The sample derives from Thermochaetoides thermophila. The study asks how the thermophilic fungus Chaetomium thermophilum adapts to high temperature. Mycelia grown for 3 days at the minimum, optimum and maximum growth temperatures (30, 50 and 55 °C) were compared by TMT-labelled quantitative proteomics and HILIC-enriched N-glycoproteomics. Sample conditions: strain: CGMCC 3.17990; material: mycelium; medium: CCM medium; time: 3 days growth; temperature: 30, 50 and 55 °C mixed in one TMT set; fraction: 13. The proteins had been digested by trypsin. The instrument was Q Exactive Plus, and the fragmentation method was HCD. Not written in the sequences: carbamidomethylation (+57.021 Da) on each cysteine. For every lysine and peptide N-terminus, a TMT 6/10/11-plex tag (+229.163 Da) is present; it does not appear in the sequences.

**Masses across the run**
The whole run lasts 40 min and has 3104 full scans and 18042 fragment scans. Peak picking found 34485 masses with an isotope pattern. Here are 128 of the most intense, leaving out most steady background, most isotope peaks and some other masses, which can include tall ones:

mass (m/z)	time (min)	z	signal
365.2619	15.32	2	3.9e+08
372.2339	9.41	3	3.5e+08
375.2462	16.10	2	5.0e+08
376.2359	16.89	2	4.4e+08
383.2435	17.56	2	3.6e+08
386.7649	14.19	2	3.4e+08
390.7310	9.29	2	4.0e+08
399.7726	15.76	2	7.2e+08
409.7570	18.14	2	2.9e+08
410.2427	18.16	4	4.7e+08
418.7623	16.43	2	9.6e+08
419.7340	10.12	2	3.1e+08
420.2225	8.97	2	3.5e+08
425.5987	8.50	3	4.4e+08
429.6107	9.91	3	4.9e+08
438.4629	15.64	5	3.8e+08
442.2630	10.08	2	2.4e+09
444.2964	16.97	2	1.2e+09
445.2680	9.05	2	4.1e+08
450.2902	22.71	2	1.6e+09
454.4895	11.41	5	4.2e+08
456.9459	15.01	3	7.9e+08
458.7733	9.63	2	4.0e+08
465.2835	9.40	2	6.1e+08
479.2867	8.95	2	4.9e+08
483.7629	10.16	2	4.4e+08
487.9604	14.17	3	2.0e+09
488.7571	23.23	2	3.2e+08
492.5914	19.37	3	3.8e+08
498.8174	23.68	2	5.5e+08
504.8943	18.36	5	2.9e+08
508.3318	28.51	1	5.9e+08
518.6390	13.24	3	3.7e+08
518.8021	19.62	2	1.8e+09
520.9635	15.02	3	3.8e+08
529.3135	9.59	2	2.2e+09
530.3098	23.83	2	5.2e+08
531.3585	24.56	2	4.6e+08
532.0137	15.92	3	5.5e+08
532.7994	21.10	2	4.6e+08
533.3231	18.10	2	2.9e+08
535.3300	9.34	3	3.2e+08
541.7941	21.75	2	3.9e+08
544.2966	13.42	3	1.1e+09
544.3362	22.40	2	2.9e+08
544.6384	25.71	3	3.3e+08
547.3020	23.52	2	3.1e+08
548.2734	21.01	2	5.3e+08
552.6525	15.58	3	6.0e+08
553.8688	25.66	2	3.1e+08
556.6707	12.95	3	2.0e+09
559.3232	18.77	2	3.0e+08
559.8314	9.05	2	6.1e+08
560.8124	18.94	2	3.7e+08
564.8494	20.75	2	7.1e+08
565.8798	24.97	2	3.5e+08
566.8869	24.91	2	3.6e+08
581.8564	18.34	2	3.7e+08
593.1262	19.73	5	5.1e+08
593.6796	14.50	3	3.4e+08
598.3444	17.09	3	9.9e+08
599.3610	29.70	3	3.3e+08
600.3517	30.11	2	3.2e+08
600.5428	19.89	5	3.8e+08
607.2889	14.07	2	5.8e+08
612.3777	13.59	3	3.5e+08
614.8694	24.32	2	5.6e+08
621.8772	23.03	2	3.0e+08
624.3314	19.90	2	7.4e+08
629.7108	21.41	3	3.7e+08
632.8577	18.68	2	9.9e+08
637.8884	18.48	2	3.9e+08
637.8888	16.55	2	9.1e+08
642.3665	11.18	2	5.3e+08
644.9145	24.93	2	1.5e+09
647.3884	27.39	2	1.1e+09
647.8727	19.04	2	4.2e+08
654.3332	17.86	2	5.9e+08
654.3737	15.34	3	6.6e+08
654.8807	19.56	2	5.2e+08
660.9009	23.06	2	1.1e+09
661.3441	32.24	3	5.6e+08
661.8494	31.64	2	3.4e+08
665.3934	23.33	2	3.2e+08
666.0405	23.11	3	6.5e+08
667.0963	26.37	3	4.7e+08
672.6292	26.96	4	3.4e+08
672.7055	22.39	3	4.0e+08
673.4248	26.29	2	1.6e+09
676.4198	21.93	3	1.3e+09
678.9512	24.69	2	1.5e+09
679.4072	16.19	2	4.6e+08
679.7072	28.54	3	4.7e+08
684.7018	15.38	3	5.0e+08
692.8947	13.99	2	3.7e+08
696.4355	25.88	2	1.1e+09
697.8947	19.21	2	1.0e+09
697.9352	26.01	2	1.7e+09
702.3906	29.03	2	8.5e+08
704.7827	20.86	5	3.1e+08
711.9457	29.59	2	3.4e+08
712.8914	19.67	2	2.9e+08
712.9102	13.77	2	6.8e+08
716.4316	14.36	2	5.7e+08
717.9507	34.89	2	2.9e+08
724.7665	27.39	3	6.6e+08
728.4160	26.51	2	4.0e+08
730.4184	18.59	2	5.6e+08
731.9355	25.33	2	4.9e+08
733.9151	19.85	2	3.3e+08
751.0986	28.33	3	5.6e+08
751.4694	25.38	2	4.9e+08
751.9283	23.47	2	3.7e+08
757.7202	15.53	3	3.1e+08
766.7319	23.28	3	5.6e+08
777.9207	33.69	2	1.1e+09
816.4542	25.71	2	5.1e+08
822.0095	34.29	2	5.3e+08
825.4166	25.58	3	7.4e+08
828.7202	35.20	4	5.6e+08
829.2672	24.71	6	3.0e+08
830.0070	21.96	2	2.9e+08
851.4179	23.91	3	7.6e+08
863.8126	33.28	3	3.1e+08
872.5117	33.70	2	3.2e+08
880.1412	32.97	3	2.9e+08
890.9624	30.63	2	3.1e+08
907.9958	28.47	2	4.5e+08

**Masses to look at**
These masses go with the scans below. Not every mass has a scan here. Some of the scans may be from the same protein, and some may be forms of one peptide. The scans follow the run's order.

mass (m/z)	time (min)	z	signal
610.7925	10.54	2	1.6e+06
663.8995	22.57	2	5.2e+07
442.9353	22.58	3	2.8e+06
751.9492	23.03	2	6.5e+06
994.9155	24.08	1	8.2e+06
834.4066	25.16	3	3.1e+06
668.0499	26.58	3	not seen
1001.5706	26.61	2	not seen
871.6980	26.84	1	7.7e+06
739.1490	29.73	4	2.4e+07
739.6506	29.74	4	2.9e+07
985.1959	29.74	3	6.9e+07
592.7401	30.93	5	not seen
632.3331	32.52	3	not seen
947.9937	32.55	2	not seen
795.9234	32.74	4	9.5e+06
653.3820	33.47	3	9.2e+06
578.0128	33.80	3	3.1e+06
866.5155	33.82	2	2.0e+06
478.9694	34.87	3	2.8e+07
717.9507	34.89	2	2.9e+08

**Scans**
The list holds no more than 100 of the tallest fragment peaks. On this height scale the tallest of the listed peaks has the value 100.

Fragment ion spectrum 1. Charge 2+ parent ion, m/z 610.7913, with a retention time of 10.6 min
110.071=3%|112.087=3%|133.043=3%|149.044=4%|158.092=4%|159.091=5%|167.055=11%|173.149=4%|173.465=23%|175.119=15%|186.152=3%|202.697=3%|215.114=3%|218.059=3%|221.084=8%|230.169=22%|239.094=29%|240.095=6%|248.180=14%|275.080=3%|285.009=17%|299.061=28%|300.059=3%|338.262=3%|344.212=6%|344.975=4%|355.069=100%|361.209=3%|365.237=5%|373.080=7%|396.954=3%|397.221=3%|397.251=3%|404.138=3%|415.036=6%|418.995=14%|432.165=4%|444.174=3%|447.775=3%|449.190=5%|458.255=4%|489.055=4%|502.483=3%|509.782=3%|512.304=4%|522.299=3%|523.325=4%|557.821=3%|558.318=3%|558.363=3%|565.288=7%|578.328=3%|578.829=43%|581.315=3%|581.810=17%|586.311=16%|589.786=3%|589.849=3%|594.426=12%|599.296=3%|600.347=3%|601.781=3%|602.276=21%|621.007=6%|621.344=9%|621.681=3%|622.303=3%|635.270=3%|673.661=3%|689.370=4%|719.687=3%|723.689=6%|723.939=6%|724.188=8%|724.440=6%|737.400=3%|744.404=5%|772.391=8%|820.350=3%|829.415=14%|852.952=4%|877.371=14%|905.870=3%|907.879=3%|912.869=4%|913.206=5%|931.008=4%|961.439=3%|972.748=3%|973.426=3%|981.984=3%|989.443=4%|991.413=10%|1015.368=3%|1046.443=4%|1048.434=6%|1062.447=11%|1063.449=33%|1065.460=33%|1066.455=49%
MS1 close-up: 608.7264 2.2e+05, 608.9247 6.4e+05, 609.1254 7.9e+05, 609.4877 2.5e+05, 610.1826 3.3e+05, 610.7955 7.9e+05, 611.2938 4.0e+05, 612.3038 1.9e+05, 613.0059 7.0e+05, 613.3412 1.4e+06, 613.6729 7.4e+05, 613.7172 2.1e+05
Best hit: NGGQWGCGR 99%
Marked peaks:
230.17,tag ion
602.28,precursor-17(2+)
586.31,b4
175.12,y1
877.37,y8
829.42,b6
772.39,b5
344.21,b1
449.19,y4
159.09,imm(W)
458.26,b3
989.44,b7
158.09,y1-17
432.17,y4-17
820.35,y7
558.32,a4
112.09,imm(R-17)
133.04,imm(C(cam))
215.11,y2-17
635.27,y5
601.78,precursor-18(2+)

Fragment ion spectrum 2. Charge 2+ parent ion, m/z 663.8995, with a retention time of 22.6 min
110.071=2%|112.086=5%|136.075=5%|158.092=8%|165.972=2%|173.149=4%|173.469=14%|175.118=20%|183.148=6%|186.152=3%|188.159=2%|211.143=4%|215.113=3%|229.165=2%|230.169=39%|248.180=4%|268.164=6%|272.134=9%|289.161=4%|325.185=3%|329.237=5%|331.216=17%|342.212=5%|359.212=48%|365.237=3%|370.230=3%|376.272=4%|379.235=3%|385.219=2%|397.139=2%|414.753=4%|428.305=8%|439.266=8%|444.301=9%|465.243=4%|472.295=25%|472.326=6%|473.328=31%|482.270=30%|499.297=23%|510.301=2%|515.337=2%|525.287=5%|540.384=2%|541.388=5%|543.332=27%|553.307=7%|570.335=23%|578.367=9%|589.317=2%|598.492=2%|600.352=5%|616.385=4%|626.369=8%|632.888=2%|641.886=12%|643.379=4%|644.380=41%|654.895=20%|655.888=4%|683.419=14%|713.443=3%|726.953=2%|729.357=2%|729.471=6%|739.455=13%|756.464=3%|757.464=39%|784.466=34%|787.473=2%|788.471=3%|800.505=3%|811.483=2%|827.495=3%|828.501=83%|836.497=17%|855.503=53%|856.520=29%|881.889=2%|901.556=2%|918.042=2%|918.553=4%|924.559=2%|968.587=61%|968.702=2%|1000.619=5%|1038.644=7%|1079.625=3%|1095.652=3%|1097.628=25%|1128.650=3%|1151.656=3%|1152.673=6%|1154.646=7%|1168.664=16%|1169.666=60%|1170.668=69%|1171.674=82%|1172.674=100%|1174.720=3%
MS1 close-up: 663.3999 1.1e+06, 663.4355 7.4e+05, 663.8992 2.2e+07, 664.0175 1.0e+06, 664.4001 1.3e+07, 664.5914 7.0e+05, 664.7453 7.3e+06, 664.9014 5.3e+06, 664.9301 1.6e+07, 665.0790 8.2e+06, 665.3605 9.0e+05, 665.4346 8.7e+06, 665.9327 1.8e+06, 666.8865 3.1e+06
Best hit: ELATIAPLGGR 99%
Marked peaks:
828.50,b6
968.59,y10
855.50,y9
359.21,b1
644.38,b4
757.46,b5
230.17,tag ion
784.47,y8
482.27,y5-17
543.33,b3
472.30,b2
499.30,y5
570.34,y6
175.12,y1
654.90,precursor-18(2+)
331.22,a1
683.42,y7
739.46,b5-18
272.13,y3-17
444.30,a2
626.37,b4-18
158.09,y1-17
553.31,y6-17
1038.64,b8
183.15,internal PL-28
1152.67,b10
268.16,internal PLG
729.47,a5
112.09,imm(R-17)
342.21,y7(2+)
211.14,internal PL
289.16,y3
616.39,a4
1095.65,b9
325.19,internal PLGG
215.11,y2-17
800.51,a6
515.34,a3
385.22,y4-17

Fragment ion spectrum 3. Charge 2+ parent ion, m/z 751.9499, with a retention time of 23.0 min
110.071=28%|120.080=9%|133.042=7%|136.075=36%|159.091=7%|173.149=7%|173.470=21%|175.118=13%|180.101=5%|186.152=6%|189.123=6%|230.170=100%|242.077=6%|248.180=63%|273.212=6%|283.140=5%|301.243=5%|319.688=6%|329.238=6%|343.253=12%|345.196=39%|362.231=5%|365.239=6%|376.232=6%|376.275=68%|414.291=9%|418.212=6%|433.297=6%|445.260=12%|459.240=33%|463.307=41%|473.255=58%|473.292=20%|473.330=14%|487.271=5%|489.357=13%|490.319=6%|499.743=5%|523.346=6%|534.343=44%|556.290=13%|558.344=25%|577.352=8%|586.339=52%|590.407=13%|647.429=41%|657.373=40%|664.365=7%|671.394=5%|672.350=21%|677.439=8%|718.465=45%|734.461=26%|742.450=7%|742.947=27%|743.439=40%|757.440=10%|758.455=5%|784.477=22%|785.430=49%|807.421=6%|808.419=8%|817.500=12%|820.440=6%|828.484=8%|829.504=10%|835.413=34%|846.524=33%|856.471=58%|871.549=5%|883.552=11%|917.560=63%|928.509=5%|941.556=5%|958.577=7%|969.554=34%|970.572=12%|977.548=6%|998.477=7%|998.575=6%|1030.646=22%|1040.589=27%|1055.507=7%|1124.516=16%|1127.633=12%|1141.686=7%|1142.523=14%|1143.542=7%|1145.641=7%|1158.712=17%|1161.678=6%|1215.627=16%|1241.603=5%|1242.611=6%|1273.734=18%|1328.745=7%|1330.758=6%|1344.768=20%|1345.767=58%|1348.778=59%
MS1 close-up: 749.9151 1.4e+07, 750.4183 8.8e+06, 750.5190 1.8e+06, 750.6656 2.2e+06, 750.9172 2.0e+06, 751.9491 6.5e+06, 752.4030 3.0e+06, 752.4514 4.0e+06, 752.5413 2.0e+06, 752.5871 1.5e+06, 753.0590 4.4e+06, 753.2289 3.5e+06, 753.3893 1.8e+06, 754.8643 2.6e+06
Best hit: DQIAQALASK 99%
Marked peaks:
230.17,tag ion
376.28,y1
917.56,y7
856.47,b6
473.26,b2
586.34,b3
785.43,b5
718.47,y5
534.34,y3
463.31,y2
647.43,y4
657.37,b4
743.44,precursor-17(2+)
345.20,b1
969.55,b7
846.52,y6
742.95,precursor-18(2+)
1040.59,b8
558.34,a3
1030.65,y8
1158.71,y9
1127.63,b9
445.26,a2
829.50,y6-17
757.44,a5
1141.69,y9-17
941.56,a7

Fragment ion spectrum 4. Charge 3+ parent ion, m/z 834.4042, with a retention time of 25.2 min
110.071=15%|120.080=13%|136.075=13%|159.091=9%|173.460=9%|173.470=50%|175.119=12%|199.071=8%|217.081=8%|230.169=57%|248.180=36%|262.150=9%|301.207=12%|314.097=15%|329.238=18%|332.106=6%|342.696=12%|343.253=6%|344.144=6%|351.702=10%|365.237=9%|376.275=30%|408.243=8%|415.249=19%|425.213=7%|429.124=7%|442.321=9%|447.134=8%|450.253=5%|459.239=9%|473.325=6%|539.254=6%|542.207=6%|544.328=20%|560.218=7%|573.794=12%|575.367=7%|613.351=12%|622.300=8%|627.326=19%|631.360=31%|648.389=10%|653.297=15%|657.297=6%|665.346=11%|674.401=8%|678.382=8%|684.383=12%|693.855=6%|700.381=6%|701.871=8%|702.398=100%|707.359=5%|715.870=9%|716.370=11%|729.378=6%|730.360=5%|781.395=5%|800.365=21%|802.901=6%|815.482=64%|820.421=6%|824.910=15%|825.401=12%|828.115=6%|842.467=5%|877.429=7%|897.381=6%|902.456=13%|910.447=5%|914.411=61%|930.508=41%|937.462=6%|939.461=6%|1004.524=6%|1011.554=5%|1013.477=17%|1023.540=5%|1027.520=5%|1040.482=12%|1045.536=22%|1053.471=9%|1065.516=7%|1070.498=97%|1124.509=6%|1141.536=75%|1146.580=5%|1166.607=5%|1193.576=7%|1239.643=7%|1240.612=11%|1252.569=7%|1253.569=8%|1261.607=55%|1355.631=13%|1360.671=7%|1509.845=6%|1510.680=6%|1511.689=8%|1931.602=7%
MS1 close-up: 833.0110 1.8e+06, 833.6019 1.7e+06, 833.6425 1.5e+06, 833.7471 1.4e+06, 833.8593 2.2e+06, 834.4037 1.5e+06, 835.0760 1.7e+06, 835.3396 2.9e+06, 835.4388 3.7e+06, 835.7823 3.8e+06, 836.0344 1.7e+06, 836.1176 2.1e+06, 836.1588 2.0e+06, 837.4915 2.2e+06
Best hit: VSGASALDDTDVAGVNFNNYSR 99%
Marked peaks:
702.40,b6
1070.50,y9
1141.54,y10
815.48,b7
914.41,y7
230.17,tag ion
1261.61,b11
930.51,b8
631.36,b5
1045.54,b9
800.37,y6
544.33,b4
329.24,b1
1013.48,y8
314.10,internal DDT-18
653.30,y5
120.08,imm(F)
1355.63,y12
136.08,imm(Y)
684.38,b6-18
175.12,y1
613.35,b5-18
1240.61,y11
1053.47,y9-17
262.15,y2
217.08,internal DT
674.40,a6
199.07,internal DT-18
447.13,internal DDTD
425.21,y3
1360.67,b12
897.38,y7-17
1124.51,y10-17
539.25,y4
344.14,internal LDD
332.11,internal DDT
1146.58,b10
1027.52,b9-18

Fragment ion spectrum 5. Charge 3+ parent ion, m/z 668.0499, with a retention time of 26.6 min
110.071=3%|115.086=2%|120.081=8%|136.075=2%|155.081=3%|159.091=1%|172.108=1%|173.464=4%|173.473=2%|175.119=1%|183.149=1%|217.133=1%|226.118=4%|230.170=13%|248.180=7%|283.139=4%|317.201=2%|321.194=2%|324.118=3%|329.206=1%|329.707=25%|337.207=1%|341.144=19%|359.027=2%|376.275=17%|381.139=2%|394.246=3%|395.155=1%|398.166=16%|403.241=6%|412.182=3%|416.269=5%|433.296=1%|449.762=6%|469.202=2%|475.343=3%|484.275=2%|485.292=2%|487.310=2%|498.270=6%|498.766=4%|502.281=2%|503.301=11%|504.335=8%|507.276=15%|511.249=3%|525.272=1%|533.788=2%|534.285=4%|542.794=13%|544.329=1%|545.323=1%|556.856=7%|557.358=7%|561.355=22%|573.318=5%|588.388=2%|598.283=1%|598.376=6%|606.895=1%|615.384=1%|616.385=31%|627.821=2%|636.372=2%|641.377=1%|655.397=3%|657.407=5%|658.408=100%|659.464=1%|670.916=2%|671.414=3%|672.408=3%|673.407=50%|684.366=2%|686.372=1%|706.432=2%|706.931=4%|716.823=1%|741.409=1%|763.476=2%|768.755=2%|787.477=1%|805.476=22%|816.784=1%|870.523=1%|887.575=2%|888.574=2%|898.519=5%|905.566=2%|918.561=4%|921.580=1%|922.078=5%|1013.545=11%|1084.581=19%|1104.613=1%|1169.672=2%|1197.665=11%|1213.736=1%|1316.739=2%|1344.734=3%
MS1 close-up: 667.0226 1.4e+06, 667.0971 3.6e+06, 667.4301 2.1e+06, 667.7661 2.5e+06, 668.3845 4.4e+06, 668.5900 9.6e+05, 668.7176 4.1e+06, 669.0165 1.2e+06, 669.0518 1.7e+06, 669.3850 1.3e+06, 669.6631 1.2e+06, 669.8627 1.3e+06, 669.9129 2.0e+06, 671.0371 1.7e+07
Best hit: SVSLGPQDALFPGQK 99%
Marked peaks:
658.41,y4
673.41,b5
616.39,b4
329.71,y4(2+)
805.48,y5
561.36,y3
341.14,internal PQD
1084.58,b9
376.28,y1
398.17,internal GPQD
230.17,tag ion
1197.67,b10
1013.55,b8
503.30,b3
120.08,imm(F)
504.34,y2
403.24,y5(2+)
598.38,b4-18
898.52,b7
416.27,b2
226.12,internal PQ
283.14,internal GPQ
918.56,y6
155.08,internal GP
412.18,internal PQDA
1344.73,b11
655.40,b5-18
588.39,a4
485.29,b3-18
1316.74,a11
321.19,y4-17(2+)
1169.67,a10
487.31,y2-17
317.20,b1
641.38,y4-17
870.52,a7
544.33,y3-17
1104.61,y8

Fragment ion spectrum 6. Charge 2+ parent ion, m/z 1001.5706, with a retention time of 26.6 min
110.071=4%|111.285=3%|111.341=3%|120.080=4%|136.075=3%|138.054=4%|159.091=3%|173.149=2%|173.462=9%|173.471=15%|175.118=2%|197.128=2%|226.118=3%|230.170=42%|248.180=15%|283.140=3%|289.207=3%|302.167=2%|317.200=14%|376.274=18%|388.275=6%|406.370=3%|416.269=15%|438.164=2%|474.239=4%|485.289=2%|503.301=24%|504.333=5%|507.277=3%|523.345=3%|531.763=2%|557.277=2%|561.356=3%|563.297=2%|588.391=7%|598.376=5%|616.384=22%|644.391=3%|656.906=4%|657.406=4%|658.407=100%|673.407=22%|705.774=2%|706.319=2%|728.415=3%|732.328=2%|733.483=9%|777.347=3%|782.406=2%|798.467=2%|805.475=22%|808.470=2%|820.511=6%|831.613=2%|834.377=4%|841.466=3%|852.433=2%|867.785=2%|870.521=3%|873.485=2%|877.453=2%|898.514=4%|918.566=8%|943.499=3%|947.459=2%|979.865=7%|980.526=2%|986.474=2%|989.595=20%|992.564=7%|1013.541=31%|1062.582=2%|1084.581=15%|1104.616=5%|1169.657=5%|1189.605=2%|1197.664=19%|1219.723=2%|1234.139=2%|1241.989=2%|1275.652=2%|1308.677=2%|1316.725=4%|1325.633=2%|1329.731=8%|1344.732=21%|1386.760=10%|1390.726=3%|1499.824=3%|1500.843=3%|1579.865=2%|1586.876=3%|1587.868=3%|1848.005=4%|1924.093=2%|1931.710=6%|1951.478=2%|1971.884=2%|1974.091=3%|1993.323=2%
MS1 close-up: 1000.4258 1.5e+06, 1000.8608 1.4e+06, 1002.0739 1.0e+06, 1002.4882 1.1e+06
Same neutral mass as scan 5, at another charge and at about the same time. Shared peaks include scan 5's b11, y1, y2, y3, y4, y5, y6 and y8.
Best hit: SVSLGPQDALFPGQK 99%
Marked peaks:
658.41,y4
230.17,tag ion
1013.54,b8
503.30,b3
673.41,b5
616.38,b4
805.48,y5
1344.73,b11
989.60,y7
1197.66,b10
376.27,y1
1084.58,b9
416.27,b2
317.20,b1
1386.76,y11
918.57,y6
1329.73,y10
992.56,precursor-18(2+)
588.39,a4
388.28,a2
1104.62,y8
504.33,y2
598.38,b4-18
120.08,imm(F)
898.51,b7
1587.87,y13+i
283.14,internal GPQ
561.36,y3
226.12,internal PQ
1586.88,y13
870.52,a7
289.21,a1
485.29,b3-18

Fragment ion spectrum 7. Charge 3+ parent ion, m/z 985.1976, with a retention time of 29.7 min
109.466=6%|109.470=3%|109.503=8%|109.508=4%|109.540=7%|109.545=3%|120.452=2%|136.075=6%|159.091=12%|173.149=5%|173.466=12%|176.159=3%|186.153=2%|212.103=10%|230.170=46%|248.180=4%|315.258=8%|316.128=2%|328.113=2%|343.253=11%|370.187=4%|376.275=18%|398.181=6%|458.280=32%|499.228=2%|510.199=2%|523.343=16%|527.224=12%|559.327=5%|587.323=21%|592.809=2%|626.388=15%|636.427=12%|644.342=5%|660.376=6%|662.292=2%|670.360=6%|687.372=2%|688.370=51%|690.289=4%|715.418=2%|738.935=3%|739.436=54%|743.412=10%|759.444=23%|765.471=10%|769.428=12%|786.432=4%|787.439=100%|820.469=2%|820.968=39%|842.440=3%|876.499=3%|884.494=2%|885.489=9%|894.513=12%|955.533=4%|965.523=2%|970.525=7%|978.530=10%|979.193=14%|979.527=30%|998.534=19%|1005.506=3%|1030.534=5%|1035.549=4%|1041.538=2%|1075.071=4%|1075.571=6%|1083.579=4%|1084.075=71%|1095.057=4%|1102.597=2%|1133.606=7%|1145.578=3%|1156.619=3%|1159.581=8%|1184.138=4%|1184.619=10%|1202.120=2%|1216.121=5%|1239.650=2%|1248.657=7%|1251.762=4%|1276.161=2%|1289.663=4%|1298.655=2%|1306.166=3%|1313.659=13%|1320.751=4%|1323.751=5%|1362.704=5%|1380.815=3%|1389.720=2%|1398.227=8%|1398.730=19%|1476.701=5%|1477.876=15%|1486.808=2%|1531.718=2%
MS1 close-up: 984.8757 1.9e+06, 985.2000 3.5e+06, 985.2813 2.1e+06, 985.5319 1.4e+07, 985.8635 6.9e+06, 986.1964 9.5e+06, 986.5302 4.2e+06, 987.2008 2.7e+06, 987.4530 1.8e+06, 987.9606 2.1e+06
Best hit: LDETVPNWEYPEKEEIFK 99%
Marked peaks:
787.44,b5
1084.08,y13(2+)
739.44,y8(2+)
688.37,b4
230.17,tag ion
820.97,y9(2+)
458.28,b2
979.53,precursor-17(3+)
759.44,a5
587.32,b3
998.53,b7
376.28,y1
523.34,y2
1477.88,y8
626.39,y6(2+)
979.19,precursor-18(3+)
1313.66,b9
159.09,imm(W)
527.22,internal PNWE
636.43,y3
769.43,b5-18
894.51,y5
343.25,b1
765.47,y4
1184.62,b8
212.10,internal PN
978.53,y11(2+)
885.49,y10(2+)
1159.58,b15(2+)
315.26,a1
1133.61,y14(2+)
1248.66,y16(2+)
1075.57,y13-17(2+)
670.36,b4-18
660.38,a4
136.08,imm(Y)
398.18,internal PNW
1216.12,b16(2+)
1030.53,b13(2+)
559.33,a3
1184.14,y15(2+)
1095.06,b14(2+)
1289.66,b17(2+)
690.29,internal PNWEY
1035.55,y12(2+)
955.53,internal PEKEEI
1251.76,y6
1075.07,y13-18(2+)
842.44,internal PEKEE
876.50,y5-18
1306.17,y17(2+)
1380.82,y7
1156.62,a8
884.49,b6
1239.65,y16-18(2+)
316.13,internal WE

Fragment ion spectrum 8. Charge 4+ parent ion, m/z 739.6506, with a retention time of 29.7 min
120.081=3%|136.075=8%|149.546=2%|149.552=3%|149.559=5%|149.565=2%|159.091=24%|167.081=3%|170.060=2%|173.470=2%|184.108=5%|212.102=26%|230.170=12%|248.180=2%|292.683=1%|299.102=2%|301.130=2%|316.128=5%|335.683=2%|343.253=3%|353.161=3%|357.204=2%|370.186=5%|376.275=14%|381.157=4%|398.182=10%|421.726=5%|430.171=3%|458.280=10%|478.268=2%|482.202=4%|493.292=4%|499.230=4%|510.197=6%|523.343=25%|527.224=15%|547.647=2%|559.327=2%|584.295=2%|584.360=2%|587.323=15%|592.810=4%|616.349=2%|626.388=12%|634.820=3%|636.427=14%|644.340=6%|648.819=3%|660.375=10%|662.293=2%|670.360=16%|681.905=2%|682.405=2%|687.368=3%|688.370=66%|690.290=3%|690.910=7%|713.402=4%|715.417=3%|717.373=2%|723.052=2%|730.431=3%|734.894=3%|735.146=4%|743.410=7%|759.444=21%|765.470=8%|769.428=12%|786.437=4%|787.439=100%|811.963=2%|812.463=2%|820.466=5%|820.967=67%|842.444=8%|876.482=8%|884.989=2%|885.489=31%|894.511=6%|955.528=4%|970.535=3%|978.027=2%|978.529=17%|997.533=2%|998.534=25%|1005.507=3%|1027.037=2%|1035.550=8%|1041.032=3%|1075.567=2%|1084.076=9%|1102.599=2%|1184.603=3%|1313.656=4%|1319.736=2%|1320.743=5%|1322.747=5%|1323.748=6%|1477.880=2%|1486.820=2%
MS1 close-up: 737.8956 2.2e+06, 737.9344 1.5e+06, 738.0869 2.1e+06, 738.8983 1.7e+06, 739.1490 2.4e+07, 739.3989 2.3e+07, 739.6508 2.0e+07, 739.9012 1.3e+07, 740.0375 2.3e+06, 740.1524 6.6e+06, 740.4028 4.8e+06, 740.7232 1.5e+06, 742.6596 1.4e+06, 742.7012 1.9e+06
Best hit: LDETVPNWEYPEKEEIFK isolated at M+2 99%
Marked peaks:
787.44,b5
820.97,y9(2+)
688.37,b4
885.49,y10(2+)
212.10,internal PN
523.34,y2
998.53,b7
159.09,imm(W)
759.44,a5
978.53,y11(2+)
670.36,b4-18
587.32,b3
527.22,internal PNWE
376.28,y1
636.43,y3
769.43,b5-18
230.17,tag ion
626.39,y6(2+)
398.18,internal PNW
458.28,b2
660.38,a4
1084.08,y13(2+)
876.48,y10-18(2+)
1035.55,y12(2+)
765.47,y4
136.08,imm(Y)
842.44,internal PEKEE
690.91,y7(2+)
894.51,y5
316.13,internal WE
184.11,internal PN-28
493.29,y8(3+)
955.53,internal PEKEEI
713.40,internal PEKE
735.15,precursor-17(4+)+i
1313.66,b9
1184.60,b8
690.29,internal PNWEY
970.54,a7
343.25,b1
734.89,precursor-17(4+)
730.43,y8-18(2+)
120.08,imm(F)
430.17,internal NWE
584.36,internal PEK
1075.57,y13-17(2+)
812.46,y9-18(2+)+i
547.65,y9(3+)
559.33,a3
301.13,internal NW
616.35,internal EKE
682.41,y7-18(2+)+i
1027.04,y12-17(2+)
723.05,y13(3+)
681.91,y7-18(2+)
811.96,y9-18(2+)

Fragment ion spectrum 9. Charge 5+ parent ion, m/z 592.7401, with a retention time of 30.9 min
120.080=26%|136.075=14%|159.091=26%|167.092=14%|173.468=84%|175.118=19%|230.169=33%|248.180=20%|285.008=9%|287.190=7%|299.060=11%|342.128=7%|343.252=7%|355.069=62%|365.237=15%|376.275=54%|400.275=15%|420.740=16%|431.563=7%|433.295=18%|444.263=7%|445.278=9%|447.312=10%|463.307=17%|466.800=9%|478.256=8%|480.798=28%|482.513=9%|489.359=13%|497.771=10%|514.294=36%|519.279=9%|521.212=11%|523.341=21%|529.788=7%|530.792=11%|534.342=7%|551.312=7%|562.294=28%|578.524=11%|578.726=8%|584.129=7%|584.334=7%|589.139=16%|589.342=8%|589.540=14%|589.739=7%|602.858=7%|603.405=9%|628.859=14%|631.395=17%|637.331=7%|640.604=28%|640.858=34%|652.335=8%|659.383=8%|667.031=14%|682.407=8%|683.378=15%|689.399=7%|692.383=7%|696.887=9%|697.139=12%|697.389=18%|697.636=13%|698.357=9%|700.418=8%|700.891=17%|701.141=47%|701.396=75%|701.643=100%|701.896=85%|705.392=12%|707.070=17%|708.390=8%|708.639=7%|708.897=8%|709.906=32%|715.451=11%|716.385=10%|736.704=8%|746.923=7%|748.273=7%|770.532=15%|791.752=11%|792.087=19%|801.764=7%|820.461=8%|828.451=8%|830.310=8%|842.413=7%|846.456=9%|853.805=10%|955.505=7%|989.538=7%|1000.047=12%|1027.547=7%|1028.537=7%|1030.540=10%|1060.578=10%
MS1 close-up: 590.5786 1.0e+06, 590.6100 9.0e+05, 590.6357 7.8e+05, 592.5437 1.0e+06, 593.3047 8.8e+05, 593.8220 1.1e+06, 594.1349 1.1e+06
Best hit: unidentified

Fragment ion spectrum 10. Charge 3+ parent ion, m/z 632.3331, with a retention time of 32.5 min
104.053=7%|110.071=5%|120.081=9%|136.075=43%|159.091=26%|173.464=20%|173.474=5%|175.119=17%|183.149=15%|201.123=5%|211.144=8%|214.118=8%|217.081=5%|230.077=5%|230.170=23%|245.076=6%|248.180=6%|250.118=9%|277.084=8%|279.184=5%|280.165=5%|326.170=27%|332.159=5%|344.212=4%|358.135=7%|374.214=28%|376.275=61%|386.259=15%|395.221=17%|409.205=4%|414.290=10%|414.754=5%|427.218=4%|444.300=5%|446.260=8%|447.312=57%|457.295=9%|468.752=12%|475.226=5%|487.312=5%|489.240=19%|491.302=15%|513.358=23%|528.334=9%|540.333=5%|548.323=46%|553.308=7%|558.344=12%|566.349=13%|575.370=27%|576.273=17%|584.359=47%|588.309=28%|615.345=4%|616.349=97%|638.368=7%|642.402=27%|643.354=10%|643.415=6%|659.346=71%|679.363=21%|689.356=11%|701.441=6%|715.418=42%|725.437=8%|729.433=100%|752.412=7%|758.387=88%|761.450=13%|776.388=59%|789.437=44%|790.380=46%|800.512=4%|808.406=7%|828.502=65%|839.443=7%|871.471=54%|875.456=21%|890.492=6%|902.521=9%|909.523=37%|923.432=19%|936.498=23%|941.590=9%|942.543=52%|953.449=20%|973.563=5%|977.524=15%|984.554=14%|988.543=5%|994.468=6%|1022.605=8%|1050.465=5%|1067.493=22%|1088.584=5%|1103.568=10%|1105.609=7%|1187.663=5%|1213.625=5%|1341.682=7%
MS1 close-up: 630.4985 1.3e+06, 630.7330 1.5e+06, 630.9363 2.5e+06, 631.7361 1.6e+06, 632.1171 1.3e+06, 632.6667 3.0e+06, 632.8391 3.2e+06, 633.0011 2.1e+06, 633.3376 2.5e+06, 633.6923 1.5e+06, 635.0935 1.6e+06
Best hit: TIGDIVNYMAVDAQR 99%
Marked peaks:
729.43,b5
616.35,b4
659.35,y6
828.50,b6
942.54,b7
790.38,y7
136.08,imm(Y)
588.31,y5
374.21,y3
230.17,tag ion
1067.49,y9
953.45,y8
489.24,y4
175.12,y1
104.05,imm(M)
1105.61,b8
701.44,a5
1088.58,b8-17
444.30,b2
1050.47,y9-17

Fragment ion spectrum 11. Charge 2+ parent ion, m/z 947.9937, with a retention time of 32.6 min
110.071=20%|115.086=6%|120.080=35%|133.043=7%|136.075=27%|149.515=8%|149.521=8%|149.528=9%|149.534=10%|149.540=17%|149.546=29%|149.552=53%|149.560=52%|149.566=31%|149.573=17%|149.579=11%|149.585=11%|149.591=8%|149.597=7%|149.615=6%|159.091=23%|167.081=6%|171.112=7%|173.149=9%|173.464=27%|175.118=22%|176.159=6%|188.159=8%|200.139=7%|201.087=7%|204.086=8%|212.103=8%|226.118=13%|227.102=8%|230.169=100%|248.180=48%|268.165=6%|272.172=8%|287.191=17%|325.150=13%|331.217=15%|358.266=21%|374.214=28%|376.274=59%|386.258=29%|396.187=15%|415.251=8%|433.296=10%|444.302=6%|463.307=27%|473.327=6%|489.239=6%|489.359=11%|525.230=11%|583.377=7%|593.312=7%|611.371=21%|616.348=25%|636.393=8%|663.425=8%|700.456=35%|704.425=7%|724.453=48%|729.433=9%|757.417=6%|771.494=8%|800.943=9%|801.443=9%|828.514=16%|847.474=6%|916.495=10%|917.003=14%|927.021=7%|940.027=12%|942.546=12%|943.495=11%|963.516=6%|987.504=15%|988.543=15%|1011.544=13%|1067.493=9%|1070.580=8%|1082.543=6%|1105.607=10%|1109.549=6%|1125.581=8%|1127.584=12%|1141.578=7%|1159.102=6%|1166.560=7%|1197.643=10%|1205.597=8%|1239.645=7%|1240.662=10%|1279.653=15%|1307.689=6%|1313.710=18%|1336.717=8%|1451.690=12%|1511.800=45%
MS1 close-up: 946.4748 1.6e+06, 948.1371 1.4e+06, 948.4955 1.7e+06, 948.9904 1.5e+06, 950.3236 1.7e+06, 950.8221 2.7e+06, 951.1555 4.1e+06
The same neutral mass as scan 10, at another charge and at about the same time. Recurring here: scan 10's b4, b5, b7, b8, y1, y3, y4 and y9.
Best hit: TIGDIVNYMAVDAQR 99%
Marked peaks:
230.17,tag ion
374.21,y3
136.08,imm(Y)
616.35,b4
175.12,y1
1279.65,y11
331.22,b1
942.55,b7
1451.69,y13
1105.61,b8
729.43,b5
1067.49,y9
1166.56,y10
1307.69,b10
444.30,b2
489.24,y4
473.33,a3

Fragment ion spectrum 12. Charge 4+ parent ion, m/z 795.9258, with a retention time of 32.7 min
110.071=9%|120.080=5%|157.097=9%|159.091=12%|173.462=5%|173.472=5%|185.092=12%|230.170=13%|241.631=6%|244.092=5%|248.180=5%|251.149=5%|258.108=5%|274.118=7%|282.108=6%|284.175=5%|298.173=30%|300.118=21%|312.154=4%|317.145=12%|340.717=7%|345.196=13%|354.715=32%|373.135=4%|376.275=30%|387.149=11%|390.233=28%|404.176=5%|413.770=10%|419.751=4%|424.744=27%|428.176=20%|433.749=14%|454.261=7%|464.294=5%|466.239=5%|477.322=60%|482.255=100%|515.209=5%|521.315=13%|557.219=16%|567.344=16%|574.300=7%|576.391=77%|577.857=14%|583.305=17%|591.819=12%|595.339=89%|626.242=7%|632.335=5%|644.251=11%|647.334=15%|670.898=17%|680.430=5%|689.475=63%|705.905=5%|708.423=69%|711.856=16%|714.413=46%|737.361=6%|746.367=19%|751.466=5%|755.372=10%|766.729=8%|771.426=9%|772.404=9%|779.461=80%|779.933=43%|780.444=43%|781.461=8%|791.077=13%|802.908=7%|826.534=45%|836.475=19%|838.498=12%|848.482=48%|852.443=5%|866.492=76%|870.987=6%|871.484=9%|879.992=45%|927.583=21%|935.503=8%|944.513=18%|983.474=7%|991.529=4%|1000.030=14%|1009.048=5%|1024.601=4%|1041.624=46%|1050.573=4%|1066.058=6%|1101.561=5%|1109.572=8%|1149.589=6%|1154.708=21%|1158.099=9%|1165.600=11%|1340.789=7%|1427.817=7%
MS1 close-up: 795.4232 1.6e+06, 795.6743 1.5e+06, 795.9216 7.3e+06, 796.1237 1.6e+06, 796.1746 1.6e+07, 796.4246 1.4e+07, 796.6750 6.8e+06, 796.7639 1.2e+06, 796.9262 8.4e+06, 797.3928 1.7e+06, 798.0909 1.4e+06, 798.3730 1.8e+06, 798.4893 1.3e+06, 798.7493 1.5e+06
Best hit: DHILASPSDQESLMSWINTHLVTK 99%
Marked peaks:
482.26,b2
595.34,b3
779.46,b5
576.39,y3
866.49,b6
708.42,b4
689.48,y4
477.32,y2
848.48,b6-18
714.41,y10(2+)
1041.62,y7
826.53,y5
879.99,y13(2+)
779.93,y11(2+)
354.72,b4(2+)
376.28,y1
298.17,b3(2+)
390.23,b5(2+)
424.74,b6-18(2+)
300.12,internal PSD
1154.71,y8
927.58,y6
428.18,internal PSDQ
836.48,y12(2+)
746.37,b12-18(2+)
944.51,y14(2+)
670.90,y9(2+)
583.31,b9(2+)
567.34,a3
557.22,internal PSDQE
711.86,b11(2+)
647.33,b10(2+)
433.75,b6(2+)
577.86,y8(2+)
1000.03,y15-17(2+)
230.17,tag ion
345.20,b1
521.32,y7(2+)
185.09,internal SP
838.50,a6
159.09,imm(W)
1165.60,b9
644.25,internal PSDQES
387.15,internal SPSD
755.37,b12(2+)
413.77,y5(2+)
157.10,internal SP-28
771.43,y11-17(2+)
871.48,y13-17(2+)
110.07,imm(H)
772.40,y18(3+)
1158.10,y18(2+)
935.50,y14-18(2+)
1109.57,y17(2+)
1340.79,y9
274.12,internal SW
1427.82,y10
454.26,a2
802.91,b13-18(2+)
574.30,b9-18(2+)
241.63,b2(2+)
282.11,internal PSD-18
1149.59,y18-17(2+)
1066.06,y16(2+)
870.99,y13-18(2+)
705.91,y10-17(2+)
244.09,internal DQ
464.29,y6(2+)
466.24,internal INTH
251.15,internal HI
751.47,a5
258.11,internal QE
680.43,a4
1024.60,y7-17
373.14,internal DQE
1050.57,b8

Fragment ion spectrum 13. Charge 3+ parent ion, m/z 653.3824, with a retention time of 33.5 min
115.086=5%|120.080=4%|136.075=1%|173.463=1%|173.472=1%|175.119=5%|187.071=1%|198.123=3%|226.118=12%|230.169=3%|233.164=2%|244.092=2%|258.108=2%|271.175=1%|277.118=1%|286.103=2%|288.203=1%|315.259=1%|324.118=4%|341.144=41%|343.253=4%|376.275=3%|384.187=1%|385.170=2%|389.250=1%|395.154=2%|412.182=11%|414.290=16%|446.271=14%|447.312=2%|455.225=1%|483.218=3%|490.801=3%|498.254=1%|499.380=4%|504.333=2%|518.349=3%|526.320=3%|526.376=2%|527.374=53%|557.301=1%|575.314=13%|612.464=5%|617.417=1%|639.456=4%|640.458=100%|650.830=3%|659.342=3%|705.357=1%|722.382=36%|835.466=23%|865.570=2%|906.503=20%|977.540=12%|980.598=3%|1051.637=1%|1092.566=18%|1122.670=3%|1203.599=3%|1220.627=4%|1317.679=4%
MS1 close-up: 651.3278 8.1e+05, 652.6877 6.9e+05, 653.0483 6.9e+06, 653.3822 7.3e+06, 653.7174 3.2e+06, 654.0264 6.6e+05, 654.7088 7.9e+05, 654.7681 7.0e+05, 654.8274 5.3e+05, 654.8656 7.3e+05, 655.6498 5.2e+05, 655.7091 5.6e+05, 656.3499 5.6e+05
Best hit: LAIIPQDAALFEGTIR isolated at M+1 99%
Marked peaks:
640.46,b4
527.37,b3
341.14,internal PQD
722.38,y6
835.47,y7
906.50,y8
1092.57,y10
414.29,b2
446.27,y4
575.31,y5
226.12,internal PQ
977.54,y9
412.18,internal PQDA
175.12,y1
612.46,a4
343.25,b1
499.38,a3
1317.68,y12
120.08,imm(F)
1220.63,y11
659.34,y12(2+)
483.22,internal PQDAA
1122.67,b9
980.60,b7
198.12,internal PQ-28
650.83,y12-17(2+)
1203.60,y11-17
230.17,tag ion
865.57,b6
244.09,internal QD
258.11,internal DAA
1051.64,b8
187.07,internal DA
705.36,y6-17
288.20,y2
557.30,y5-18
271.18,y2-17
277.12,internal FE
315.26,a1
389.25,y3

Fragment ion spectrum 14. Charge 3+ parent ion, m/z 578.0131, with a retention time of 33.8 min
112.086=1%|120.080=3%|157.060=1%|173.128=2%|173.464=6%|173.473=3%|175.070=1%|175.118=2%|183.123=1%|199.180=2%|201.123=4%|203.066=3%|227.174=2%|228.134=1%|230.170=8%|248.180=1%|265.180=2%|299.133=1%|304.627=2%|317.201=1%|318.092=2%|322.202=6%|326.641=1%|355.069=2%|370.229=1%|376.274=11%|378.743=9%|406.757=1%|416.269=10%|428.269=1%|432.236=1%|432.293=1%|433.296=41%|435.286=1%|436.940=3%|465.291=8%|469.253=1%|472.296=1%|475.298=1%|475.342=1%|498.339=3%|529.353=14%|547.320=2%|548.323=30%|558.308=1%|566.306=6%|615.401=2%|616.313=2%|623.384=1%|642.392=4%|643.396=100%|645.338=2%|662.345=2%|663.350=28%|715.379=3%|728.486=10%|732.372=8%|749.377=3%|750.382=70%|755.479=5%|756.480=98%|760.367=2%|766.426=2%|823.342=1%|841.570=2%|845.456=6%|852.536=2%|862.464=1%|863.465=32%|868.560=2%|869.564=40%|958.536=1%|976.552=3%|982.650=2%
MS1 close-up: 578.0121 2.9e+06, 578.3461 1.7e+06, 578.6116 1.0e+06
Best hit: SVLNLLLSDDGK 99%
Marked peaks:
643.40,b4
756.48,b5
750.38,y5
433.30,y2
869.56,b6
863.47,y6
548.32,y3
663.35,y4
529.35,b3
376.27,y1
416.27,b2
728.49,a5
230.17,tag ion
732.37,y5-18
845.46,y6-18
201.12,internal LS
203.07,internal SD
976.55,y7
841.57,a6
982.65,b7
615.40,a4
173.13,internal LS-28
199.18,internal LL-28
852.54,b6-17
645.34,y4-18
227.17,internal LL
318.09,internal SDD
175.07,internal SD-28
228.13,internal LN
317.20,b1
958.54,y7-18
432.24,y6(2+)

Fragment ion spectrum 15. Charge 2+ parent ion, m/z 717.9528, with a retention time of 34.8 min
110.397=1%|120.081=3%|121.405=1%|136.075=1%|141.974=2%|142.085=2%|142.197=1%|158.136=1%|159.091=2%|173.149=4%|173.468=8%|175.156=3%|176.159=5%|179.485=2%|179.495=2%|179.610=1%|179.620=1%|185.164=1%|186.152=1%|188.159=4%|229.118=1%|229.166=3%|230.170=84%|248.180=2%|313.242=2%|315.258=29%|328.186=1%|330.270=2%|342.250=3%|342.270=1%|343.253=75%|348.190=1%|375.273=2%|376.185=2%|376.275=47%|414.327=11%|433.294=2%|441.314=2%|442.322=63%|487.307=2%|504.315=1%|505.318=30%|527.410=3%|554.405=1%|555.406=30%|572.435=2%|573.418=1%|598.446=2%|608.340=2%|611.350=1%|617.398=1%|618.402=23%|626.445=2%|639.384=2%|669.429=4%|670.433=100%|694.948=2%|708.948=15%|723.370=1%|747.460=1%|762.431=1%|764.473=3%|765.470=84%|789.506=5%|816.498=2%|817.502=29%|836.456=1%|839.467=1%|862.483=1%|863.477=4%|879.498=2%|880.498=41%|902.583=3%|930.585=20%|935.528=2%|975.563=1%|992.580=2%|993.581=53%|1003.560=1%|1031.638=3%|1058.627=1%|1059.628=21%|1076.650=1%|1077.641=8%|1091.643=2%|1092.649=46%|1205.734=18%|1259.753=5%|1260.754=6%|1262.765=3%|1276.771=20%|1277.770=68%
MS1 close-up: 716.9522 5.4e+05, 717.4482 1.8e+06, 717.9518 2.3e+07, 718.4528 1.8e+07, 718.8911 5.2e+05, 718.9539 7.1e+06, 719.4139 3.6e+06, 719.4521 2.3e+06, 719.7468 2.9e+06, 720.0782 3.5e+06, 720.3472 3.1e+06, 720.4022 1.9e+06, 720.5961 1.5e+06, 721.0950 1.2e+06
Best hit: LVLDFLEK 99%
Marked peaks:
670.43,b4
765.47,y4
230.17,tag ion
343.25,b1
442.32,b2
993.58,y6
376.28,y1
1092.65,y7
880.50,y5
505.32,y2
555.41,b3
817.50,b5
315.26,a1
618.40,y3
1059.63,b7
930.59,b6
708.95,precursor-18(2+)
414.33,a2
789.51,a5
863.48,y5-17
527.41,a3
120.08,imm(F)
1031.64,a7
487.31,y2-18
376.19,internal LDF
747.46,y4-18
328.19,internal VLD
975.56,y6-18
862.48,y5-18
229.12,internal LD

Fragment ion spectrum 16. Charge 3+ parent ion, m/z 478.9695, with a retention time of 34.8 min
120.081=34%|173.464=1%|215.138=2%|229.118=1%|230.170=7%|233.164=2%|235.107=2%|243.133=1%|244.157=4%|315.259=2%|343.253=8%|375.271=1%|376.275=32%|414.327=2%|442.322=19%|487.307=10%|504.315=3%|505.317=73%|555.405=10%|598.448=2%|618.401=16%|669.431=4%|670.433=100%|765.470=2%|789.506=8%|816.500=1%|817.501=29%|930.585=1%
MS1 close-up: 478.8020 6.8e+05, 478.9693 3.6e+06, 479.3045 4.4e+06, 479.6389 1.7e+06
Same neutral mass as scan 15, in a different charge state and at about the same time. Shared peaks include scan 15's b3, b4, b5, b6, y1, y2, y3 and y4.
Best hit: LVLDFLEK 99%
Marked peaks:
670.43,b4
505.32,y2
120.08,imm(F)
376.28,y1
817.50,b5
442.32,b2
618.40,y3
487.31,y2-18
555.41,b3
343.25,b1
789.51,a5
230.17,tag ion
244.16,y2-18(2+)
315.26,a1
765.47,y4
215.14,internal LE-28
414.33,a2
930.59,b6
229.12,internal LD
243.13,internal LE

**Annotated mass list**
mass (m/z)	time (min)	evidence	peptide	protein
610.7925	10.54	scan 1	NGGQWGCGR	C2H2-type domain-containing protein (G0S4L6)
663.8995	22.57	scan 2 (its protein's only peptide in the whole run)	ELATIAPLGGR	Ribosome recycling factor domain-containing protein (G0SCI5) (rests on one peptide)
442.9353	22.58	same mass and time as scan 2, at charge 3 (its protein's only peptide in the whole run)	ELATIAPLGGR	Ribosome recycling factor domain-containing protein (G0SCI5) (rests on one peptide)
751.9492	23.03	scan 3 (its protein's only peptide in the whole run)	DQIAQALASK	Putative ADP-ribosylation factor (G0S432) (rests on one peptide)
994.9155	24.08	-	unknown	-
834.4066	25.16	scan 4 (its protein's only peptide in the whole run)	VSGASALDDTDVAGVNFNNYSR	RNA splicing factor (Pad-1)-like protein (G0RYJ9) (rests on one peptide)
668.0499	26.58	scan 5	SVSLGPQDALFPGQK	C2H2-type domain-containing protein (G0S4L6)
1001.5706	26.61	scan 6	SVSLGPQDALFPGQK	C2H2-type domain-containing protein (G0S4L6)
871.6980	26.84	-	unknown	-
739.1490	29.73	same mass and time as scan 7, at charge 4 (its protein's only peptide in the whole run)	LDETVPNWEYPEKEEIFK	CRAL-TRIO domain-containing protein (G0S286) (rests on one peptide)
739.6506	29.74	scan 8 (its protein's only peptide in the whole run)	LDETVPNWEYPEKEEIFK isolated at M+2	CRAL-TRIO domain-containing protein (G0S286) (rests on one peptide)
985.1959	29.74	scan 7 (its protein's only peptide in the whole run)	LDETVPNWEYPEKEEIFK	CRAL-TRIO domain-containing protein (G0S286) (rests on one peptide)
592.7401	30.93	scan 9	unknown	-
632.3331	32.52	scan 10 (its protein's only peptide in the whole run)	TIGDIVNYMAVDAQR	Putative resistance protein (G0S691) (rests on one peptide)
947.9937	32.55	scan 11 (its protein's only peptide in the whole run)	TIGDIVNYMAVDAQR	Putative resistance protein (G0S691) (rests on one peptide)
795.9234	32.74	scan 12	DHILASPSDQESLMSWINTHLVTK	Alkaline phosphatase (G0S6W0)
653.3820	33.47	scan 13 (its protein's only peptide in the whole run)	LAIIPQDAALFEGTIR isolated at M+1	Putative resistance protein (G0S691) (rests on one peptide)
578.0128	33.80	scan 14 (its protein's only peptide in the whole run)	SVLNLLLSDDGK	Peptidase M20 dimerisation domain-containing protein (G0SAB1) (rests on one peptide)
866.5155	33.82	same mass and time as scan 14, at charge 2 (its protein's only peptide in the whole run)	SVLNLLLSDDGK	Peptidase M20 dimerisation domain-containing protein (G0SAB1) (rests on one peptide)
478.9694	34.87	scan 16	LVLDFLEK	Alkaline phosphatase (G0S6W0)
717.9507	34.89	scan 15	LVLDFLEK	Alkaline phosphatase (G0S6W0)

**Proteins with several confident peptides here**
- Scans 1, 5 and 6: 2 peptides of C2H2-type domain-containing protein (CTHT_0031440, G0S4L6, Chaetomium thermophilum). These scans cover residues 408-422 and 748-756 of its 918 residues.
- Scans 10, 11 and 13: 2 peptides of Putative resistance protein (CTHT_0025910, G0S691, Chaetomium thermophilum). These scans cover residues 417-431 and 1390-1405 of its 1571 residues.
- Scans 12, 15 and 16: 2 peptides of Alkaline phosphatase (CTHT_0027060, G0S6W0, Chaetomium thermophilum). These scans cover residues 928-935 and 989-1012 of its 1143 residues.